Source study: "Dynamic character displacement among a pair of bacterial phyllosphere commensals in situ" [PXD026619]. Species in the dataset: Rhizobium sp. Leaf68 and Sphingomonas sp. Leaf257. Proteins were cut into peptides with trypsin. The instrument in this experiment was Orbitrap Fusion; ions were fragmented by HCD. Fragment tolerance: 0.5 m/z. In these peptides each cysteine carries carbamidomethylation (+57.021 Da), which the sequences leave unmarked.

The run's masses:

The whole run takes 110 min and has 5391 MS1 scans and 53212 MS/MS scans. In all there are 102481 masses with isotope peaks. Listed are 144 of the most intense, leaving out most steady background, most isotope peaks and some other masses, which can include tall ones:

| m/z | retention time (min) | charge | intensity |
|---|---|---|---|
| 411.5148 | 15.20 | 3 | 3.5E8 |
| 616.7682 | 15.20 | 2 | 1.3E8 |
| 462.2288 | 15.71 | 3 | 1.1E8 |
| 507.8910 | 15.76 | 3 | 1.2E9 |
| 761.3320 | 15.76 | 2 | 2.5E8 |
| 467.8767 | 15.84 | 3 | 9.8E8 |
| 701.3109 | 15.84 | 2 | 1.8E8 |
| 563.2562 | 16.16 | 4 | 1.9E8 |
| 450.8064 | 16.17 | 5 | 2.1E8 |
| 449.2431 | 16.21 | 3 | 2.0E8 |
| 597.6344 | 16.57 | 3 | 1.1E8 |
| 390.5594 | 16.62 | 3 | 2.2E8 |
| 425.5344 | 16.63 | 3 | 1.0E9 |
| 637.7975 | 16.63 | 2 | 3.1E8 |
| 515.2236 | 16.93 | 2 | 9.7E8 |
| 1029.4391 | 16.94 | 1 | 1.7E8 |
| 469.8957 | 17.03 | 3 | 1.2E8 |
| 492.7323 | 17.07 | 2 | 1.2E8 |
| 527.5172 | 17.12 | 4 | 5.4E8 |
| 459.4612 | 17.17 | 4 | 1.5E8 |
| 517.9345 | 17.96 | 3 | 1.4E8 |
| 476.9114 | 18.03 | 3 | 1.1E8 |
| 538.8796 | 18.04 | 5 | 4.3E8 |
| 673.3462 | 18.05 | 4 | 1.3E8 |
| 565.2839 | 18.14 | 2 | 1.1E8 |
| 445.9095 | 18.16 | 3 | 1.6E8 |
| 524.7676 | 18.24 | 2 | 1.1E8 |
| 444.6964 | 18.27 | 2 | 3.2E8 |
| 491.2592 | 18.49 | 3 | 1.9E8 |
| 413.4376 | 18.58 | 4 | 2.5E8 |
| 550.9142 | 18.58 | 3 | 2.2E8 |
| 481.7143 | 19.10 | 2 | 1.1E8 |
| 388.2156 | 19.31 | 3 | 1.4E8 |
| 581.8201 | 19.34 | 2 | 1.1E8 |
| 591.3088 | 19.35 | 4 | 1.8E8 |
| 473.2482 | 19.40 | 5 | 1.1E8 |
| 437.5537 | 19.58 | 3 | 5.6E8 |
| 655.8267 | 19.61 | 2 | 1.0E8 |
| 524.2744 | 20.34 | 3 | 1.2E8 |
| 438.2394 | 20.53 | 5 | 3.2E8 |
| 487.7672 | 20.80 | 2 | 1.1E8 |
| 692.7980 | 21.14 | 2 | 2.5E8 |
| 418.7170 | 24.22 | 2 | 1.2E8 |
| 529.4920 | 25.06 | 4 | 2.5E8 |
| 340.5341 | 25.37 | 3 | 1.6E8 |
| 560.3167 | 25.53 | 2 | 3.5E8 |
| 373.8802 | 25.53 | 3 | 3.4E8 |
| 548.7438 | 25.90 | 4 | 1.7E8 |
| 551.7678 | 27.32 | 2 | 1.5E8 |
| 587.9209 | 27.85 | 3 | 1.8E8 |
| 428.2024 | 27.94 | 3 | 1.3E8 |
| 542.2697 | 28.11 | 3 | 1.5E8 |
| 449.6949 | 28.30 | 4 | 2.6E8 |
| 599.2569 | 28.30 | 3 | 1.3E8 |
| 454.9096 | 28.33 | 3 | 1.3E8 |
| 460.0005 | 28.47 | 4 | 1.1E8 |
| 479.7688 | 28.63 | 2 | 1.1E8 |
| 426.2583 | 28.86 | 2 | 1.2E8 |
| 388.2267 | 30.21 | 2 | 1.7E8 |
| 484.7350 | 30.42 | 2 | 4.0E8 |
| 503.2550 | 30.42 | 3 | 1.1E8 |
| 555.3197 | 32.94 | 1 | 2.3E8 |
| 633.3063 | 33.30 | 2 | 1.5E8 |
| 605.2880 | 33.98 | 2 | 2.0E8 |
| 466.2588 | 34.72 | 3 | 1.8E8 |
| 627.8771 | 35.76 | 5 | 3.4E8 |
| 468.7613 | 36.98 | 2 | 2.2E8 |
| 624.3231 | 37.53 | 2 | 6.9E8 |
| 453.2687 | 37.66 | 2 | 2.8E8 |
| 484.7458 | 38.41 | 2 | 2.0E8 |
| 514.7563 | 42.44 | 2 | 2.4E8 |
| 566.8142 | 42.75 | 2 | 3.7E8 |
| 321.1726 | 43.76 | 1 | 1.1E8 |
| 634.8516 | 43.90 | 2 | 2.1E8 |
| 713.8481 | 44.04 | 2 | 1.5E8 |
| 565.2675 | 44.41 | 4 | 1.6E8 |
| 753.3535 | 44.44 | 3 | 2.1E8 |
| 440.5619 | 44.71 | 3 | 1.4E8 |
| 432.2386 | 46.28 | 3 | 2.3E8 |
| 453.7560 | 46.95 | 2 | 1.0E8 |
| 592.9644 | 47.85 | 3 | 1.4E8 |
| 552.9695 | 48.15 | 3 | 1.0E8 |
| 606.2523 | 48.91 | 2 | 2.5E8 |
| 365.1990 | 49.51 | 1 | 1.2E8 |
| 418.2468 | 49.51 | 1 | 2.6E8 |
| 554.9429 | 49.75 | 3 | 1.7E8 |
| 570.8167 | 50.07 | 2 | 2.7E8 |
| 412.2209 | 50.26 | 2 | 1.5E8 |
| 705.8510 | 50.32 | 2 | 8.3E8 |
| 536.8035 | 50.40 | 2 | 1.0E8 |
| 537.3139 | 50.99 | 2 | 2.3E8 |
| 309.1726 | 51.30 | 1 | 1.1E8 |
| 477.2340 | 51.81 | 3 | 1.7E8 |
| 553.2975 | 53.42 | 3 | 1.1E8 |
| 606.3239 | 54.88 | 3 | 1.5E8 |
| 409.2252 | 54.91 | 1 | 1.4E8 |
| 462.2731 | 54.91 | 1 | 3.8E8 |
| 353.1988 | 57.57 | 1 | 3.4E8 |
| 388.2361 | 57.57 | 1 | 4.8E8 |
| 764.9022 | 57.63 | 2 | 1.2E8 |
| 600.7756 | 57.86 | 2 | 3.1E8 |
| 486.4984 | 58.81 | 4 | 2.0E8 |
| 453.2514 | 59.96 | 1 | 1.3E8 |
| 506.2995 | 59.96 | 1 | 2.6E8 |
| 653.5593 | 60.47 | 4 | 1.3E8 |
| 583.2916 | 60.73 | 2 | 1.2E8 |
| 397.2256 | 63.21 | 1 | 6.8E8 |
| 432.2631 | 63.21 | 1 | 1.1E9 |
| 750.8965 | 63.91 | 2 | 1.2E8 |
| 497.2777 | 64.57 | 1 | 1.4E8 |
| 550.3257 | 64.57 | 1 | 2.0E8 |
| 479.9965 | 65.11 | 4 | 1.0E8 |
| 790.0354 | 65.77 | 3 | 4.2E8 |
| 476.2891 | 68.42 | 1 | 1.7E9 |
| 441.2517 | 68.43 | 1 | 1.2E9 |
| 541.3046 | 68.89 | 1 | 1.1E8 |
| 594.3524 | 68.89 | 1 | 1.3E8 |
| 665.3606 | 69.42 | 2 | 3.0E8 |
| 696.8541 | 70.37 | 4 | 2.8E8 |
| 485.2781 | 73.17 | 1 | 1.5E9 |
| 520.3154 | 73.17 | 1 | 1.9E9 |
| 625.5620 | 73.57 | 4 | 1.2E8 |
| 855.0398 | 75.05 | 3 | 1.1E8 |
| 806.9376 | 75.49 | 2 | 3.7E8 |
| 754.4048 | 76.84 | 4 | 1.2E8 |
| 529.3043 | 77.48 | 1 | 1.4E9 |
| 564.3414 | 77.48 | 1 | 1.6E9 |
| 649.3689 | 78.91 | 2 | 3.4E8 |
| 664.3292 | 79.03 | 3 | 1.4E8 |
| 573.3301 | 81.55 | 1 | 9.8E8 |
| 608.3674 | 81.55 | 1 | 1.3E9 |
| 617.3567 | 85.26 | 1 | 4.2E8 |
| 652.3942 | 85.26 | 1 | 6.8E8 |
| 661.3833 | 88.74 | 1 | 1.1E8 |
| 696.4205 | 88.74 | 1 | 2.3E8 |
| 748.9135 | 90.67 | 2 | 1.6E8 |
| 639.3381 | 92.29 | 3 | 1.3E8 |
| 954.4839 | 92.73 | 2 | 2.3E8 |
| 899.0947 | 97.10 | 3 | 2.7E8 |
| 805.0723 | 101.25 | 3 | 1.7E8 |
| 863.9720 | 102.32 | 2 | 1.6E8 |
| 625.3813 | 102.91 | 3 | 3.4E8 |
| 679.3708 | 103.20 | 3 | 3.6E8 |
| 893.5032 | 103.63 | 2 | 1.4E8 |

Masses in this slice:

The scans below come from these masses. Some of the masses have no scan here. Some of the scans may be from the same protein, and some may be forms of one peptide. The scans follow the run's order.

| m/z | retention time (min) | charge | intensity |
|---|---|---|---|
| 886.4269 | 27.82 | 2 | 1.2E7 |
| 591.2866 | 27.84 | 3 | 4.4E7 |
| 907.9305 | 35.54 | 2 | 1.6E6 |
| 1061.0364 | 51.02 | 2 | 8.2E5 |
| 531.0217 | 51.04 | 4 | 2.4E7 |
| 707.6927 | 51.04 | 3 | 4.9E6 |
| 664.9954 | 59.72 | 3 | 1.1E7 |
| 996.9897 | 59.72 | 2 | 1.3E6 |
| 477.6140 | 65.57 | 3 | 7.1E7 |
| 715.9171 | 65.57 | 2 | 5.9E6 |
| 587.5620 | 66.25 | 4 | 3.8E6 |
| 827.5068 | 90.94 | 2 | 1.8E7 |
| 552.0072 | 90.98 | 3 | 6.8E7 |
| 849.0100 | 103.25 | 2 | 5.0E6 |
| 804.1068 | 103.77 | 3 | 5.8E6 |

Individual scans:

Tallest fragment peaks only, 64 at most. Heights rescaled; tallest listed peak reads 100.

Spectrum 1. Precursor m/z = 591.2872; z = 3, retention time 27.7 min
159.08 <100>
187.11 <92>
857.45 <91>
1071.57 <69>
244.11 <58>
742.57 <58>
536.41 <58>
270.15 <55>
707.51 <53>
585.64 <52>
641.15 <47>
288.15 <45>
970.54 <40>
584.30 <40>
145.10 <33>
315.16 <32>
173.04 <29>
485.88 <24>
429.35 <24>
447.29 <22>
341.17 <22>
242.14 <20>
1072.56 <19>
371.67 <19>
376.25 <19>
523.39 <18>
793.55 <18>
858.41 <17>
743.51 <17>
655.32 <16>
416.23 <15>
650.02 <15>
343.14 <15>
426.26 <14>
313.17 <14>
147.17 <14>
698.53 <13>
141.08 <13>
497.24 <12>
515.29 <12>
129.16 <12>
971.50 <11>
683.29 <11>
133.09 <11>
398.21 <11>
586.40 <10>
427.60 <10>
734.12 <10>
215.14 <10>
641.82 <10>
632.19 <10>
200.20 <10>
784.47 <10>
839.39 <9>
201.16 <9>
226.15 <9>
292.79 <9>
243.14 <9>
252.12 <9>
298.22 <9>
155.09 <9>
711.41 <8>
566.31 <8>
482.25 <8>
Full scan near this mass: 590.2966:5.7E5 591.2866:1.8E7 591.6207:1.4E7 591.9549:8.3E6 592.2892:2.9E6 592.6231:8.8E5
Match: DATADQVTIDSAHATQK [firm, 99%]
From: Isocitrate dehydrogenase [NADP] (HKX05_13405, A0A147J017, Sphingomonas sanguinis)
Identified fragments:
m/z 159.08: a2
m/z 187.11: b2
m/z 857.45: y8
m/z 1071.57: y10
m/z 742.57: y7
m/z 536.41: y10++
m/z 270.15: b3-H2O
m/z 707.51: y13++
m/z 288.15: b3
m/z 970.54: y9
m/z 584.30: y5
m/z 485.88: y9++
m/z 429.35: y8++ or y4-H2O
m/z 447.29: y4
m/z 341.17: b4-H2O
m/z 1072.56: y10 isotope
m/z 376.25: y3
m/z 793.55: y15++
m/z 858.41: y8 isotope
m/z 743.51: y7 isotope
m/z 655.32: y6
m/z 650.02: y12++
m/z 147.17: y1
m/z 129.16: y1-H2O
m/z 971.50: y9 isotope
m/z 683.29: b7-H2O
m/z 784.47: y15-H2O++ or b8-H2O
m/z 839.39: y8-H2O
m/z 566.31: y5-H2O

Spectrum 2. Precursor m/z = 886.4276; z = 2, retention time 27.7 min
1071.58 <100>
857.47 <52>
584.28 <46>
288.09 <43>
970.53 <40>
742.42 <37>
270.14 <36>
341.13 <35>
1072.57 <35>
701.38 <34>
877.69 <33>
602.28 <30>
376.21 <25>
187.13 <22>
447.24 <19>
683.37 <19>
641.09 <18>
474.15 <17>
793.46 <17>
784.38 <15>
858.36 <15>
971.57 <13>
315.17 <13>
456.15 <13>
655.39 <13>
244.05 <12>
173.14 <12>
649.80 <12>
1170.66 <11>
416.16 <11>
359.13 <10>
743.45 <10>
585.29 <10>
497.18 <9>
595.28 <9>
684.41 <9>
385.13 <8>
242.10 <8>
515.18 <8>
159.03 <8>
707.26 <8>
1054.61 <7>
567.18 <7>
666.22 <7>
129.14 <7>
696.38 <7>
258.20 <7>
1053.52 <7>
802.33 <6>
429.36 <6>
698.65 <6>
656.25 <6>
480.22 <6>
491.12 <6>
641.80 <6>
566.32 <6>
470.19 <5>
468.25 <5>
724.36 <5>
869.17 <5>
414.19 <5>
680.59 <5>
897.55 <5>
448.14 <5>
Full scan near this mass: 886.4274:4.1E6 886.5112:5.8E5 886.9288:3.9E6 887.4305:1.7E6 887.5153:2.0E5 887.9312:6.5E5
The same neutral mass as scan 1, at another charge and at about the same time. Shared peaks include scan 1's y4, y6, y7, y8, y9, y10, y12++ and y15++.
Match: DATADQVTIDSAHATQK [firm, 99%]
From: Isocitrate dehydrogenase [NADP] (HKX05_13405, A0A147J017, Sphingomonas sanguinis)
Identified fragments:
m/z 1071.58: y10
m/z 857.47: y8
m/z 584.28: y5 or b6-H2O
m/z 288.09: b3
m/z 970.53: y9
m/z 742.42: y7
m/z 270.14: b3-H2O
m/z 341.13: b4-H2O
m/z 1072.57: y10 isotope
m/z 701.38: b7
m/z 877.69: p-H2O++
m/z 602.28: b6
m/z 376.21: y3
m/z 187.13: b2
m/z 447.24: y4
m/z 683.37: b7-H2O
m/z 641.09: y12-H2O++
m/z 474.15: b5
m/z 793.46: y15++
m/z 784.38: b8-H2O
m/z 858.36: y8 isotope
m/z 971.57: y9 isotope
m/z 456.15: b5-H2O
m/z 655.39: y6
m/z 649.80: y12++
m/z 1170.66: y11
m/z 359.13: b4
m/z 743.45: y7 isotope
m/z 159.03: a2
m/z 1054.61: y10-NH3
m/z 129.14: y1-H2O
m/z 258.20: y2-NH3
m/z 1053.52: y10-H2O
m/z 802.33: b8
m/z 656.25: y6 isotope
m/z 566.32: y5-H2O
m/z 724.36: y7-H2O
m/z 897.55: b9-H2O
m/z 448.14: y4 isotope

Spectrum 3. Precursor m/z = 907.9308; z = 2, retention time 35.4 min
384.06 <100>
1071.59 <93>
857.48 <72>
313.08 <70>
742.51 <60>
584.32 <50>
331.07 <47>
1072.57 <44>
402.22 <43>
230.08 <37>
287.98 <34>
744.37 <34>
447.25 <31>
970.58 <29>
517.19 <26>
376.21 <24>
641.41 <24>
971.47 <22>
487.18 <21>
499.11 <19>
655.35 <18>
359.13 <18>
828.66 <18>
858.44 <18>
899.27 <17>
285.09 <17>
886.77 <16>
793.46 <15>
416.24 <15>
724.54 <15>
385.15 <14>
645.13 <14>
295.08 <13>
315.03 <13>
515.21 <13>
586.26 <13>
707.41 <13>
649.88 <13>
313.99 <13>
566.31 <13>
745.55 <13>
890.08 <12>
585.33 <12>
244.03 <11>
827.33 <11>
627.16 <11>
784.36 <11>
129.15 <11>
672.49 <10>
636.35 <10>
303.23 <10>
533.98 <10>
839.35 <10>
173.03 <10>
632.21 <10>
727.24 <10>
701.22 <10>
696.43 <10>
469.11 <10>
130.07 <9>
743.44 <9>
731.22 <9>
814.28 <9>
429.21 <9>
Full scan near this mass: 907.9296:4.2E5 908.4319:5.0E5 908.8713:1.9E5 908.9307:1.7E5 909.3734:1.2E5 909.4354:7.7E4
Against scan 2, the neutral mass is about 43.01 Da heavier. Recurring here: scan 2's y4, y6, y7, y8, y9, y10, y12++ and y15++. Shifted by that mass: that scan's b2 to 230.08, b3 to 331.07, b4 to 402.22, b5 to 517.19, b6 to 645.13.
Match: [+43.0058]-DATADQVTIDSAHATQK [good, 85%]
From: Isocitrate dehydrogenase [NADP] (HKX05_13405, A0A147J017, Sphingomonas sanguinis)
Identified fragments:
m/z 384.06: b4-H2O
m/z 1071.59: y10
m/z 857.48: y8
m/z 313.08: b3-H2O
m/z 742.51: y7
m/z 584.32: y5
m/z 331.07: b3
m/z 1072.57: y10 isotope
m/z 402.22: b4
m/z 230.08: b2
m/z 744.37: b7
m/z 447.25: y4
m/z 970.58: y9
m/z 517.19: b5
m/z 376.21: y3
m/z 971.47: y9 isotope
m/z 499.11: b5-H2O
m/z 655.35: y6
m/z 858.44: y8 isotope
m/z 793.46: y15++
m/z 385.15: b4-H2O isotope
m/z 645.13: b6
m/z 707.41: y13++
m/z 649.88: y12++
m/z 566.31: y5-H2O
m/z 745.55: b7 isotope
m/z 585.33: y5 isotope
m/z 827.33: b8-H2O
m/z 627.16: b6-H2O
m/z 129.15: y1-H2O
m/z 303.23: a3
m/z 727.24: b7-NH3
m/z 743.44: y7 isotope
m/z 429.21: y4-H2O or y8++

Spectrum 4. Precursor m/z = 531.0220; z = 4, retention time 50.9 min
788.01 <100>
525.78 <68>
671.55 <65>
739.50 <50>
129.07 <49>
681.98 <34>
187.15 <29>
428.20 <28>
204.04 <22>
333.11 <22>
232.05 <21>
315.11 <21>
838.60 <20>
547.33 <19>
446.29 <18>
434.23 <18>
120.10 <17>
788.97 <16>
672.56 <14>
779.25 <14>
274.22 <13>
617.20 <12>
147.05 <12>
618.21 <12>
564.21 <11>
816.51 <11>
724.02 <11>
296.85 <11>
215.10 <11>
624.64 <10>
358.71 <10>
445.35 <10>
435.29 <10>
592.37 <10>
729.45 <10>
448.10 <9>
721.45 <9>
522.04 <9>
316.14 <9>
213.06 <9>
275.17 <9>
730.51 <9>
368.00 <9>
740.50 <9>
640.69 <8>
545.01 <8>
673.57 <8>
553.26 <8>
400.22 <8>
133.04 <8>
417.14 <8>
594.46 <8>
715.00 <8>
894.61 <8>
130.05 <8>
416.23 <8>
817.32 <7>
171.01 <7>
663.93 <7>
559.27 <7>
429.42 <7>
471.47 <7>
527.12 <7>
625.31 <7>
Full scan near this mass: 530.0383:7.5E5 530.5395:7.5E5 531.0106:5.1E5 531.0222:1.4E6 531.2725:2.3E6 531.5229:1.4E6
Match: CATITPDEQRVEEFGLKK [firm, 99%]
From: Isocitrate dehydrogenase [NADP] (HKX05_13405, A0A147J017, Sphingomonas sanguinis)
Identified fragments:
m/z 788.01: y13++
m/z 525.78: y13+++
m/z 739.50: y12++
m/z 129.07: y1-H2O
m/z 681.98: y11++
m/z 428.20: b4-H2O or y4-NH3
m/z 204.04: a2
m/z 333.11: b3
m/z 232.05: b2
m/z 315.11: b3-H2O
m/z 838.60: y14++
m/z 547.33: b5
m/z 446.29: b4
m/z 120.10: F immonium
m/z 617.20: y10++
m/z 147.05: y1
m/z 296.85: y5++
m/z 445.35: y4
m/z 592.37: y5
m/z 721.45: y6
m/z 553.26: y9++
m/z 133.04: a1

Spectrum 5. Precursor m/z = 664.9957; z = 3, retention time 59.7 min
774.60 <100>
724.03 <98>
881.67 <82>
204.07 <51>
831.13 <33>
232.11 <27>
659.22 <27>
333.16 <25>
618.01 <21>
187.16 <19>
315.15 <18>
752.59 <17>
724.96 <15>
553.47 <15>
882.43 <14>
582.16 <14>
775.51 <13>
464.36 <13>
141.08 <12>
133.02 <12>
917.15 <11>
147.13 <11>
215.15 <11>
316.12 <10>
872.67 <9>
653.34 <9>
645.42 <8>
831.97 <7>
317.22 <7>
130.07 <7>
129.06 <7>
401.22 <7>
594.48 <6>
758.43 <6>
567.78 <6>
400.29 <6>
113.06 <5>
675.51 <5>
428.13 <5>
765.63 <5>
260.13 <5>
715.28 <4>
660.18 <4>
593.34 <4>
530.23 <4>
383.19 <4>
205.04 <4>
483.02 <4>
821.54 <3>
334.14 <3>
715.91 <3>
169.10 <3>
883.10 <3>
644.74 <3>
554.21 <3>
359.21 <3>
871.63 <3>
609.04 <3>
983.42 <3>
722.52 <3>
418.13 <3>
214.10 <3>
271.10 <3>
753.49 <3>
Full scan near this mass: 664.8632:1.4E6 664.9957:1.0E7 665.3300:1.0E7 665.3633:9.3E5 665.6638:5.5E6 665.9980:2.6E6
Relative to scan 4, the neutral mass is about 128.09 Da lighter. Shared peaks include scan 4's b2, b3 and y1. Shifted by that mass, divided by the ion's charge: scan 4's y5 to 464.36 (y4 here), y6 to 593.34 (y5 here), y10++ to 553.47 (y9++ here), y11++ to 618.01 (y10++ here), y12++ to 675.51 (y11++ here).
Match: CATITPDEQRVEEFGLK [firm, 99%]
From: Isocitrate dehydrogenase [NADP] (HKX05_13405, A0A147J017, Sphingomonas sanguinis)
Identified fragments:
m/z 774.60: y13++
m/z 724.03: y12++
m/z 881.67: y15++
m/z 204.07: a2
m/z 831.13: y14++
m/z 232.11: b2
m/z 659.22: p-H2O+++
m/z 333.16: b3
m/z 618.01: y10++
m/z 315.15: b3-H2O
m/z 553.47: y9++
m/z 464.36: y4
m/z 133.02: a1
m/z 917.15: y16++
m/z 147.13: y1
m/z 872.67: y15-H2O++
m/z 130.07: y1-NH3
m/z 675.51: y11++
m/z 428.13: b4-H2O
m/z 260.13: y2
m/z 593.34: y5
m/z 821.54: y7
m/z 722.52: y6
m/z 214.10: b2-H2O

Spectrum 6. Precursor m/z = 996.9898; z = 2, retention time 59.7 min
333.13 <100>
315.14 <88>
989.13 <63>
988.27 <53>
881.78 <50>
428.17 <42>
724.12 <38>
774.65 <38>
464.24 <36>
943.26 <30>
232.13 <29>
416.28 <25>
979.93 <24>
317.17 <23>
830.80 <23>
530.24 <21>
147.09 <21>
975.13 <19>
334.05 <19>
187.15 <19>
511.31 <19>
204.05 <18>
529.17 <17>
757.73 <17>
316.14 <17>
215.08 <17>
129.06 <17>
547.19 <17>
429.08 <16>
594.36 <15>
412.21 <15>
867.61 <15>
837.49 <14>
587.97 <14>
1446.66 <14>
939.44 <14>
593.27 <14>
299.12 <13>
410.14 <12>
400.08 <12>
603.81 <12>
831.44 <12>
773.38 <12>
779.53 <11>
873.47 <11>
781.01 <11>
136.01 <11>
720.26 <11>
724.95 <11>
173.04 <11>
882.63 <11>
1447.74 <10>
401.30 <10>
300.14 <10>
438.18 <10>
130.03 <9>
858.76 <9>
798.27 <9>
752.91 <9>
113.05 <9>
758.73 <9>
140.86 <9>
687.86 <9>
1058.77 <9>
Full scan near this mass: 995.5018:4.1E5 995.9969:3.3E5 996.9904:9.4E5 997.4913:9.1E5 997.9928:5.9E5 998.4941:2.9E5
Same neutral mass as scan 5, at another charge and at about the same time. Shared peaks include that scan's b2, b3, y1, y4, y5, y12++, y13++ and y15++.
Match: CATITPDEQRVEEFGLK [firm, 99%]
From: Isocitrate dehydrogenase [NADP] (HKX05_13405, A0A147J017, Sphingomonas sanguinis)
Identified fragments:
m/z 333.13: b3
m/z 315.14: b3-H2O
m/z 988.27: p-H2O++
m/z 881.78: y15++
m/z 428.17: b4-H2O
m/z 724.12: y12++
m/z 774.65: y13++
m/z 464.24: y4
m/z 232.13: b2
m/z 317.17: y3
m/z 147.09: y1
m/z 204.05: a2
m/z 529.17: b5-H2O
m/z 129.06: y1-H2O
m/z 547.19: b5
m/z 429.08: b4-H2O isotope
m/z 867.61: b15++
m/z 1446.66: y12
m/z 593.27: y5
m/z 299.12: y3-H2O
m/z 1447.74: y12 isotope

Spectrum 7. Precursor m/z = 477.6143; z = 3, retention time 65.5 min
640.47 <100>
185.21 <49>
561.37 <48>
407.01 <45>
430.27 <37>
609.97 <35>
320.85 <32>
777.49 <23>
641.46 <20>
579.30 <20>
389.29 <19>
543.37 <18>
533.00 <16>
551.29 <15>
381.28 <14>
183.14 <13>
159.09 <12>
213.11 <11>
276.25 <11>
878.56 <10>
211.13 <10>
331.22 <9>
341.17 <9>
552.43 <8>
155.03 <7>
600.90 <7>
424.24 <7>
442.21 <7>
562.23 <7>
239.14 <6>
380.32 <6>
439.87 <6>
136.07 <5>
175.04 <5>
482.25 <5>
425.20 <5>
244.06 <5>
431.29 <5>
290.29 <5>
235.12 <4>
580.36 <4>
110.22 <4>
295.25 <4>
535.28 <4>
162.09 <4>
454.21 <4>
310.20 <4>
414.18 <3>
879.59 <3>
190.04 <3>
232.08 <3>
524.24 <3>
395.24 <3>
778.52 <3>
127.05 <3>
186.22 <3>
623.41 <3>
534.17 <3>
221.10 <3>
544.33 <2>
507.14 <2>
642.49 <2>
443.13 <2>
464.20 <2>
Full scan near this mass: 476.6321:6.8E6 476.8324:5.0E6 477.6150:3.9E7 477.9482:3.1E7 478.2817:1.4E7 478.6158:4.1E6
Match: LVPGWTHPIVVGR [firm, 99%]
From: Isocitrate dehydrogenase [NADP] (HKX05_13405, A0A147J017, Sphingomonas sanguinis)
Identified fragments:
m/z 640.47: y6
m/z 185.21: a2
m/z 561.37: y10++
m/z 407.01: y11+++
m/z 430.27: y4
m/z 609.97: y11++
m/z 320.85: y6++
m/z 777.49: y7
m/z 641.46: y6 isotope
m/z 389.29: y7++
m/z 543.37: y5
m/z 533.00: y9++
m/z 551.29: b10++
m/z 159.09: W immonium
m/z 213.11: b2
m/z 878.56: y8
m/z 331.22: y3
m/z 175.04: y1
m/z 431.29: y4 isotope
m/z 110.22: H immonium
m/z 535.28: b5-H2O
m/z 310.20: b3
m/z 879.59: y8 isotope
m/z 232.08: y2
m/z 778.52: y7 isotope
m/z 623.41: y6-NH3
m/z 544.33: y5 isotope

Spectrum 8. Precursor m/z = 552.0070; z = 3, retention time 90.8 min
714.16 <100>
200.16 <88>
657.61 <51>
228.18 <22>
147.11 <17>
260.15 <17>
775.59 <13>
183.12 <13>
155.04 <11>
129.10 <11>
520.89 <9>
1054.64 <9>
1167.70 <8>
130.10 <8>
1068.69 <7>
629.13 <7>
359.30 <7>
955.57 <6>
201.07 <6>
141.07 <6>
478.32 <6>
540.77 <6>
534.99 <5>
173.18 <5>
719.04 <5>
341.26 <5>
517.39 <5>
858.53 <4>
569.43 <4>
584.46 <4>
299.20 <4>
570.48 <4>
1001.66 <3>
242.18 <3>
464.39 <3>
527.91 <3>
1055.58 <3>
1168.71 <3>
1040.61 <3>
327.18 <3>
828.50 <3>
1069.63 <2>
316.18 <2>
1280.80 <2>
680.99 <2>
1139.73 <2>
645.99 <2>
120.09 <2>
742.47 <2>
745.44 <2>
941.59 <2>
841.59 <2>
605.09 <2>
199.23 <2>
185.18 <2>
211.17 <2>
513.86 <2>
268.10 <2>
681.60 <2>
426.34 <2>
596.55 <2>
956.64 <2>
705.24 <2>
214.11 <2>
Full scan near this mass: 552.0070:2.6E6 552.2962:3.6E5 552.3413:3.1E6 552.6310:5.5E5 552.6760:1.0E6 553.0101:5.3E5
Match: NILGGVVFREPIVIK [firm, 99%]
From: Isocitrate dehydrogenase [NADP] (HKX05_13405, A0A147J017, Sphingomonas sanguinis)
Identified fragments:
m/z 714.16: y13++
m/z 200.16: a2
m/z 657.61: y12++
m/z 228.18: b2
m/z 147.11: y1
m/z 260.15: y2
m/z 129.10: y1-H2O
m/z 629.13: y11++
m/z 359.30: y3
m/z 569.43: y5
m/z 1001.66: y8
m/z 242.18: y2-H2O
m/z 327.18: b7++
m/z 120.09: F immonium

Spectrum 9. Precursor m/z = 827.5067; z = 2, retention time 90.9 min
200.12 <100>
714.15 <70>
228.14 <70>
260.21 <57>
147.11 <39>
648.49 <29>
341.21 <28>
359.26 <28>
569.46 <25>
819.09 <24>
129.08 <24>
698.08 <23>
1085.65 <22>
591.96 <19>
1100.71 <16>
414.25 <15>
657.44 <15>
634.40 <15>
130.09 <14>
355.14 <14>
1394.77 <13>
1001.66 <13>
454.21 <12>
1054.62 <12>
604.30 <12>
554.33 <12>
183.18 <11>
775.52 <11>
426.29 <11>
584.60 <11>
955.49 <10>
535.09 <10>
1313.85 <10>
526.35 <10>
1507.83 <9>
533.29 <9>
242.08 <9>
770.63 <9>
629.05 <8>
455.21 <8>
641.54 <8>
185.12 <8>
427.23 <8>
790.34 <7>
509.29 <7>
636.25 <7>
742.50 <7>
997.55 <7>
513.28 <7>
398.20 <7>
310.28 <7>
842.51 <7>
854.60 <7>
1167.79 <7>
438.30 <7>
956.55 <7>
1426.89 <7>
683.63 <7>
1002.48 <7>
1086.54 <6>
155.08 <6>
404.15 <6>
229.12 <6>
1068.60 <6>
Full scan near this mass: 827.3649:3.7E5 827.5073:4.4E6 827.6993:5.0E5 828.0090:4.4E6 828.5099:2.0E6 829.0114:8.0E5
The same neutral mass as scan 8, at another charge and at about the same time. The peaks in common include that scan's y1, y2, y3, y5, y8, y11++, y12++ and y13++.
Match: NILGGVVFREPIVIK [firm, 99%]
From: Isocitrate dehydrogenase [NADP] (HKX05_13405, A0A147J017, Sphingomonas sanguinis)
Identified fragments:
m/z 200.12: a2
m/z 714.15: y13++
m/z 228.14: b2
m/z 260.21: y2
m/z 147.11: y1
m/z 648.49: b12++ or y12-H2O++
m/z 341.21: b3
m/z 359.26: y3
m/z 569.46: y5
m/z 129.08: y1-H2O
m/z 698.08: b13++
m/z 1085.65: b10
m/z 1100.71: y9
m/z 657.44: y12++
m/z 1394.77: b13
m/z 1001.66: y8
m/z 554.33: b6
m/z 1313.85: y12
m/z 526.35: a6
m/z 1507.83: b14
m/z 770.63: y14++
m/z 629.05: y11++
m/z 636.25: b7-NH3
m/z 398.20: b4
m/z 854.60: y7
m/z 438.30: b5-NH3
m/z 956.55: b9
m/z 1426.89: y13
m/z 1002.48: y8 isotope
m/z 1086.54: b10 isotope
m/z 1068.60: b10-NH3

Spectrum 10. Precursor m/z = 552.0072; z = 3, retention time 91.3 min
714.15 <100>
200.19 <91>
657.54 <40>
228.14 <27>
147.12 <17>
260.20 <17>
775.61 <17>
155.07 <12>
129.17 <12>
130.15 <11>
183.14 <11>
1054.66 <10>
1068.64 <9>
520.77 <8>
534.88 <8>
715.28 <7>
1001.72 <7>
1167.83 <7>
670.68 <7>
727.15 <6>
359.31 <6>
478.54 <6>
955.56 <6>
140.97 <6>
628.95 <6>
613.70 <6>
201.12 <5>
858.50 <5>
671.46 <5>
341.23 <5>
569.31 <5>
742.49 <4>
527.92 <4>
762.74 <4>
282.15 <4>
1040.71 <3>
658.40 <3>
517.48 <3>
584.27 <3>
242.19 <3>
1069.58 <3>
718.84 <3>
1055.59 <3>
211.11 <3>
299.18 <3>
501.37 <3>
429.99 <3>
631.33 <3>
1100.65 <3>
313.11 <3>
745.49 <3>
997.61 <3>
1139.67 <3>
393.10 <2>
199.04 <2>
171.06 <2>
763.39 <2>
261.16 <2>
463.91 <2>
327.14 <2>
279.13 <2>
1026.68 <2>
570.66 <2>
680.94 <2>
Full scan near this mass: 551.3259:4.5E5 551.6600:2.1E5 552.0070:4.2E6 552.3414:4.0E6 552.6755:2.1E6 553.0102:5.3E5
Same precursor as scan 8 and at about the same time. Recurring here: that scan's y1, y2, y3, y5, y8, y11++, y12++ and y13++.
Match: NILGGVVFREPIVIK [firm, 99%]
From: Isocitrate dehydrogenase [NADP] (HKX05_13405, A0A147J017, Sphingomonas sanguinis)
Identified fragments:
m/z 714.15: y13++
m/z 200.19: a2
m/z 657.54: y12++
m/z 228.14: b2
m/z 147.12: y1
m/z 260.20: y2
m/z 129.17: y1-H2O
m/z 1068.64: b10-NH3
m/z 1001.72: y8
m/z 359.31: y3
m/z 628.95: y11++
m/z 569.31: y5
m/z 242.19: y2-H2O
m/z 1069.58: b10-NH3 isotope
m/z 211.11: b2-NH3
m/z 501.37: y8++
m/z 1100.65: y9

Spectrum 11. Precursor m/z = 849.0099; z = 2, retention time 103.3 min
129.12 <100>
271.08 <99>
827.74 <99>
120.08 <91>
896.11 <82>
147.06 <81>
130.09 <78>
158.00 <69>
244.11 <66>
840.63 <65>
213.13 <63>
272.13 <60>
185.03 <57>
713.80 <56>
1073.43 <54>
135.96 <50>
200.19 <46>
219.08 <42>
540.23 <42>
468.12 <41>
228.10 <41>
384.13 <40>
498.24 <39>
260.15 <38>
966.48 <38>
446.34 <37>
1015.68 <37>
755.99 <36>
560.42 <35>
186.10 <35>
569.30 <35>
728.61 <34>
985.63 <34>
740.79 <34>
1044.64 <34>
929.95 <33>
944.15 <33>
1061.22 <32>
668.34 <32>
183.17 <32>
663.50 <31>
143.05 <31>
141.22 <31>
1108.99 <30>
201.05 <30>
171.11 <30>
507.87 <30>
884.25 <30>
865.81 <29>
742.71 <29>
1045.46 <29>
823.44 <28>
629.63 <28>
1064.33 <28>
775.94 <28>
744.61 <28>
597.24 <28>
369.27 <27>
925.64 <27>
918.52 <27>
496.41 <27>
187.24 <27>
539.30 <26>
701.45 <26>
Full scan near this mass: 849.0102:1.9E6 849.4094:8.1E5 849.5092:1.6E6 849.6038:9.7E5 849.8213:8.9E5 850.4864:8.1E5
Against scan 10, this peptide measures about 43.01 Da heavier. Shared peaks include scan 10's y1, y2 and y5. Moved by the same mass: that scan's b2 to 271.08.
Match: [+43.0058]-NILGGVVFREPIVIK [good, 90%]
From: Isocitrate dehydrogenase [NADP] (HKX05_13405, A0A147J017, Sphingomonas sanguinis)
Identified fragments:
m/z 271.08: b2
m/z 120.08: F immonium
m/z 147.06: y1
m/z 158.00: b1
m/z 384.13: b3
m/z 498.24: b5
m/z 260.15: y2
m/z 569.30: y5
m/z 775.94: b14++
m/z 597.24: b6

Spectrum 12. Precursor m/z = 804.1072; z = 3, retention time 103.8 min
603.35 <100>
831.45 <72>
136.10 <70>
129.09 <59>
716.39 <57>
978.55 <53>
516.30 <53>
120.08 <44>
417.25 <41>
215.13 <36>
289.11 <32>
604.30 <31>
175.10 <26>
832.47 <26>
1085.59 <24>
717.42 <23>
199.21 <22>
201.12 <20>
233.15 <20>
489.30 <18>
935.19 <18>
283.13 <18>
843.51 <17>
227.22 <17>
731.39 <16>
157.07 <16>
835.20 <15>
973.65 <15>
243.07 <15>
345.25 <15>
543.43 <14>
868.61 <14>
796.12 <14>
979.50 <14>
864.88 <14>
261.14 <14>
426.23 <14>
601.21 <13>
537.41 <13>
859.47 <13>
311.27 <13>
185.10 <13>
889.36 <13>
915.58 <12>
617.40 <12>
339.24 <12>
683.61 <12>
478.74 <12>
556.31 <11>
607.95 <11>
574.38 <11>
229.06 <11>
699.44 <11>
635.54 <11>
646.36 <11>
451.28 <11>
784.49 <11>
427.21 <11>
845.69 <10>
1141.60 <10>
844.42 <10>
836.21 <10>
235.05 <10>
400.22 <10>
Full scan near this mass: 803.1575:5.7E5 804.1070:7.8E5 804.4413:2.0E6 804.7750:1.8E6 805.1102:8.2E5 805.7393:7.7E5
Match: LIKPYLDIELAYFDLSVQNR [firm, 99%]
From: Isocitrate dehydrogenase [NADP] (HKX05_13405, A0A147J017, Sphingomonas sanguinis)
Identified fragments:
m/z 603.35: y5
m/z 831.45: y7
m/z 136.10: Y immonium
m/z 716.39: y6
m/z 978.55: y8
m/z 516.30: y4
m/z 120.08: F immonium
m/z 417.25: y3
m/z 289.11: y2
m/z 604.30: y5 isotope
m/z 175.10: y1
m/z 832.47: y7 isotope
m/z 1085.59: b9
m/z 717.42: y6 isotope
m/z 199.21: a2
m/z 843.51: b7
m/z 227.22: b2
m/z 157.07: y1-H2O
m/z 543.43: b9++
m/z 979.50: y8 isotope
m/z 478.74: b8++
m/z 699.44: y6-NH3
m/z 635.54: b11++
m/z 784.49: y13++
m/z 1141.60: y9
m/z 844.42: b7 isotope
m/z 400.22: y3-NH3

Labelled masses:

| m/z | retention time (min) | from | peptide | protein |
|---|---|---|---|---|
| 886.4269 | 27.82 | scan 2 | DATADQVTIDSAHATQK | Isocitrate dehydrogenase [NADP] (A0A147J017) |
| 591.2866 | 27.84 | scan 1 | DATADQVTIDSAHATQK | Isocitrate dehydrogenase [NADP] (A0A147J017) |
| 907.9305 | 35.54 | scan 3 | [+43.0058]-DATADQVTIDSAHATQK | Isocitrate dehydrogenase [NADP] (A0A147J017) |
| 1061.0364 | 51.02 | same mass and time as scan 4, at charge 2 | CATITPDEQRVEEFGLKK | Isocitrate dehydrogenase [NADP] (A0A147J017) |
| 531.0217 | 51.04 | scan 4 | CATITPDEQRVEEFGLKK | Isocitrate dehydrogenase [NADP] (A0A147J017) |
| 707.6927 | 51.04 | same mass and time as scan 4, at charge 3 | CATITPDEQRVEEFGLKK | Isocitrate dehydrogenase [NADP] (A0A147J017) |
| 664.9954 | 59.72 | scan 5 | CATITPDEQRVEEFGLK | Isocitrate dehydrogenase [NADP] (A0A147J017) |
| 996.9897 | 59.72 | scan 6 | CATITPDEQRVEEFGLK | Isocitrate dehydrogenase [NADP] (A0A147J017) |
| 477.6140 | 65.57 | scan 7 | LVPGWTHPIVVGR | Isocitrate dehydrogenase [NADP] (A0A147J017) |
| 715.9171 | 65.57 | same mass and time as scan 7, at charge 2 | LVPGWTHPIVVGR | Isocitrate dehydrogenase [NADP] (A0A147J017) |
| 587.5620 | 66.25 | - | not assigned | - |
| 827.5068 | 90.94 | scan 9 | NILGGVVFREPIVIK | Isocitrate dehydrogenase [NADP] (A0A147J017) |
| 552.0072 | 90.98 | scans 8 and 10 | NILGGVVFREPIVIK | Isocitrate dehydrogenase [NADP] (A0A147J017) |
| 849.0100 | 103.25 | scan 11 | [+43.0058]-NILGGVVFREPIVIK | Isocitrate dehydrogenase [NADP] (A0A147J017) |
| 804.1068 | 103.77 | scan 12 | LIKPYLDIELAYFDLSVQNR | Isocitrate dehydrogenase [NADP] (A0A147J017) |

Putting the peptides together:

- Scans 1, 2, 3, 4, 5, 6, 7, 8, 9, 10, 11 and 12: 6 peptides of Isocitrate dehydrogenase [NADP] (HKX05_13405, A0A147J017, Sphingomonas sanguinis). These scans cover residues 30-66, 73-90, 101-115 and 120-132 of its 406 residues.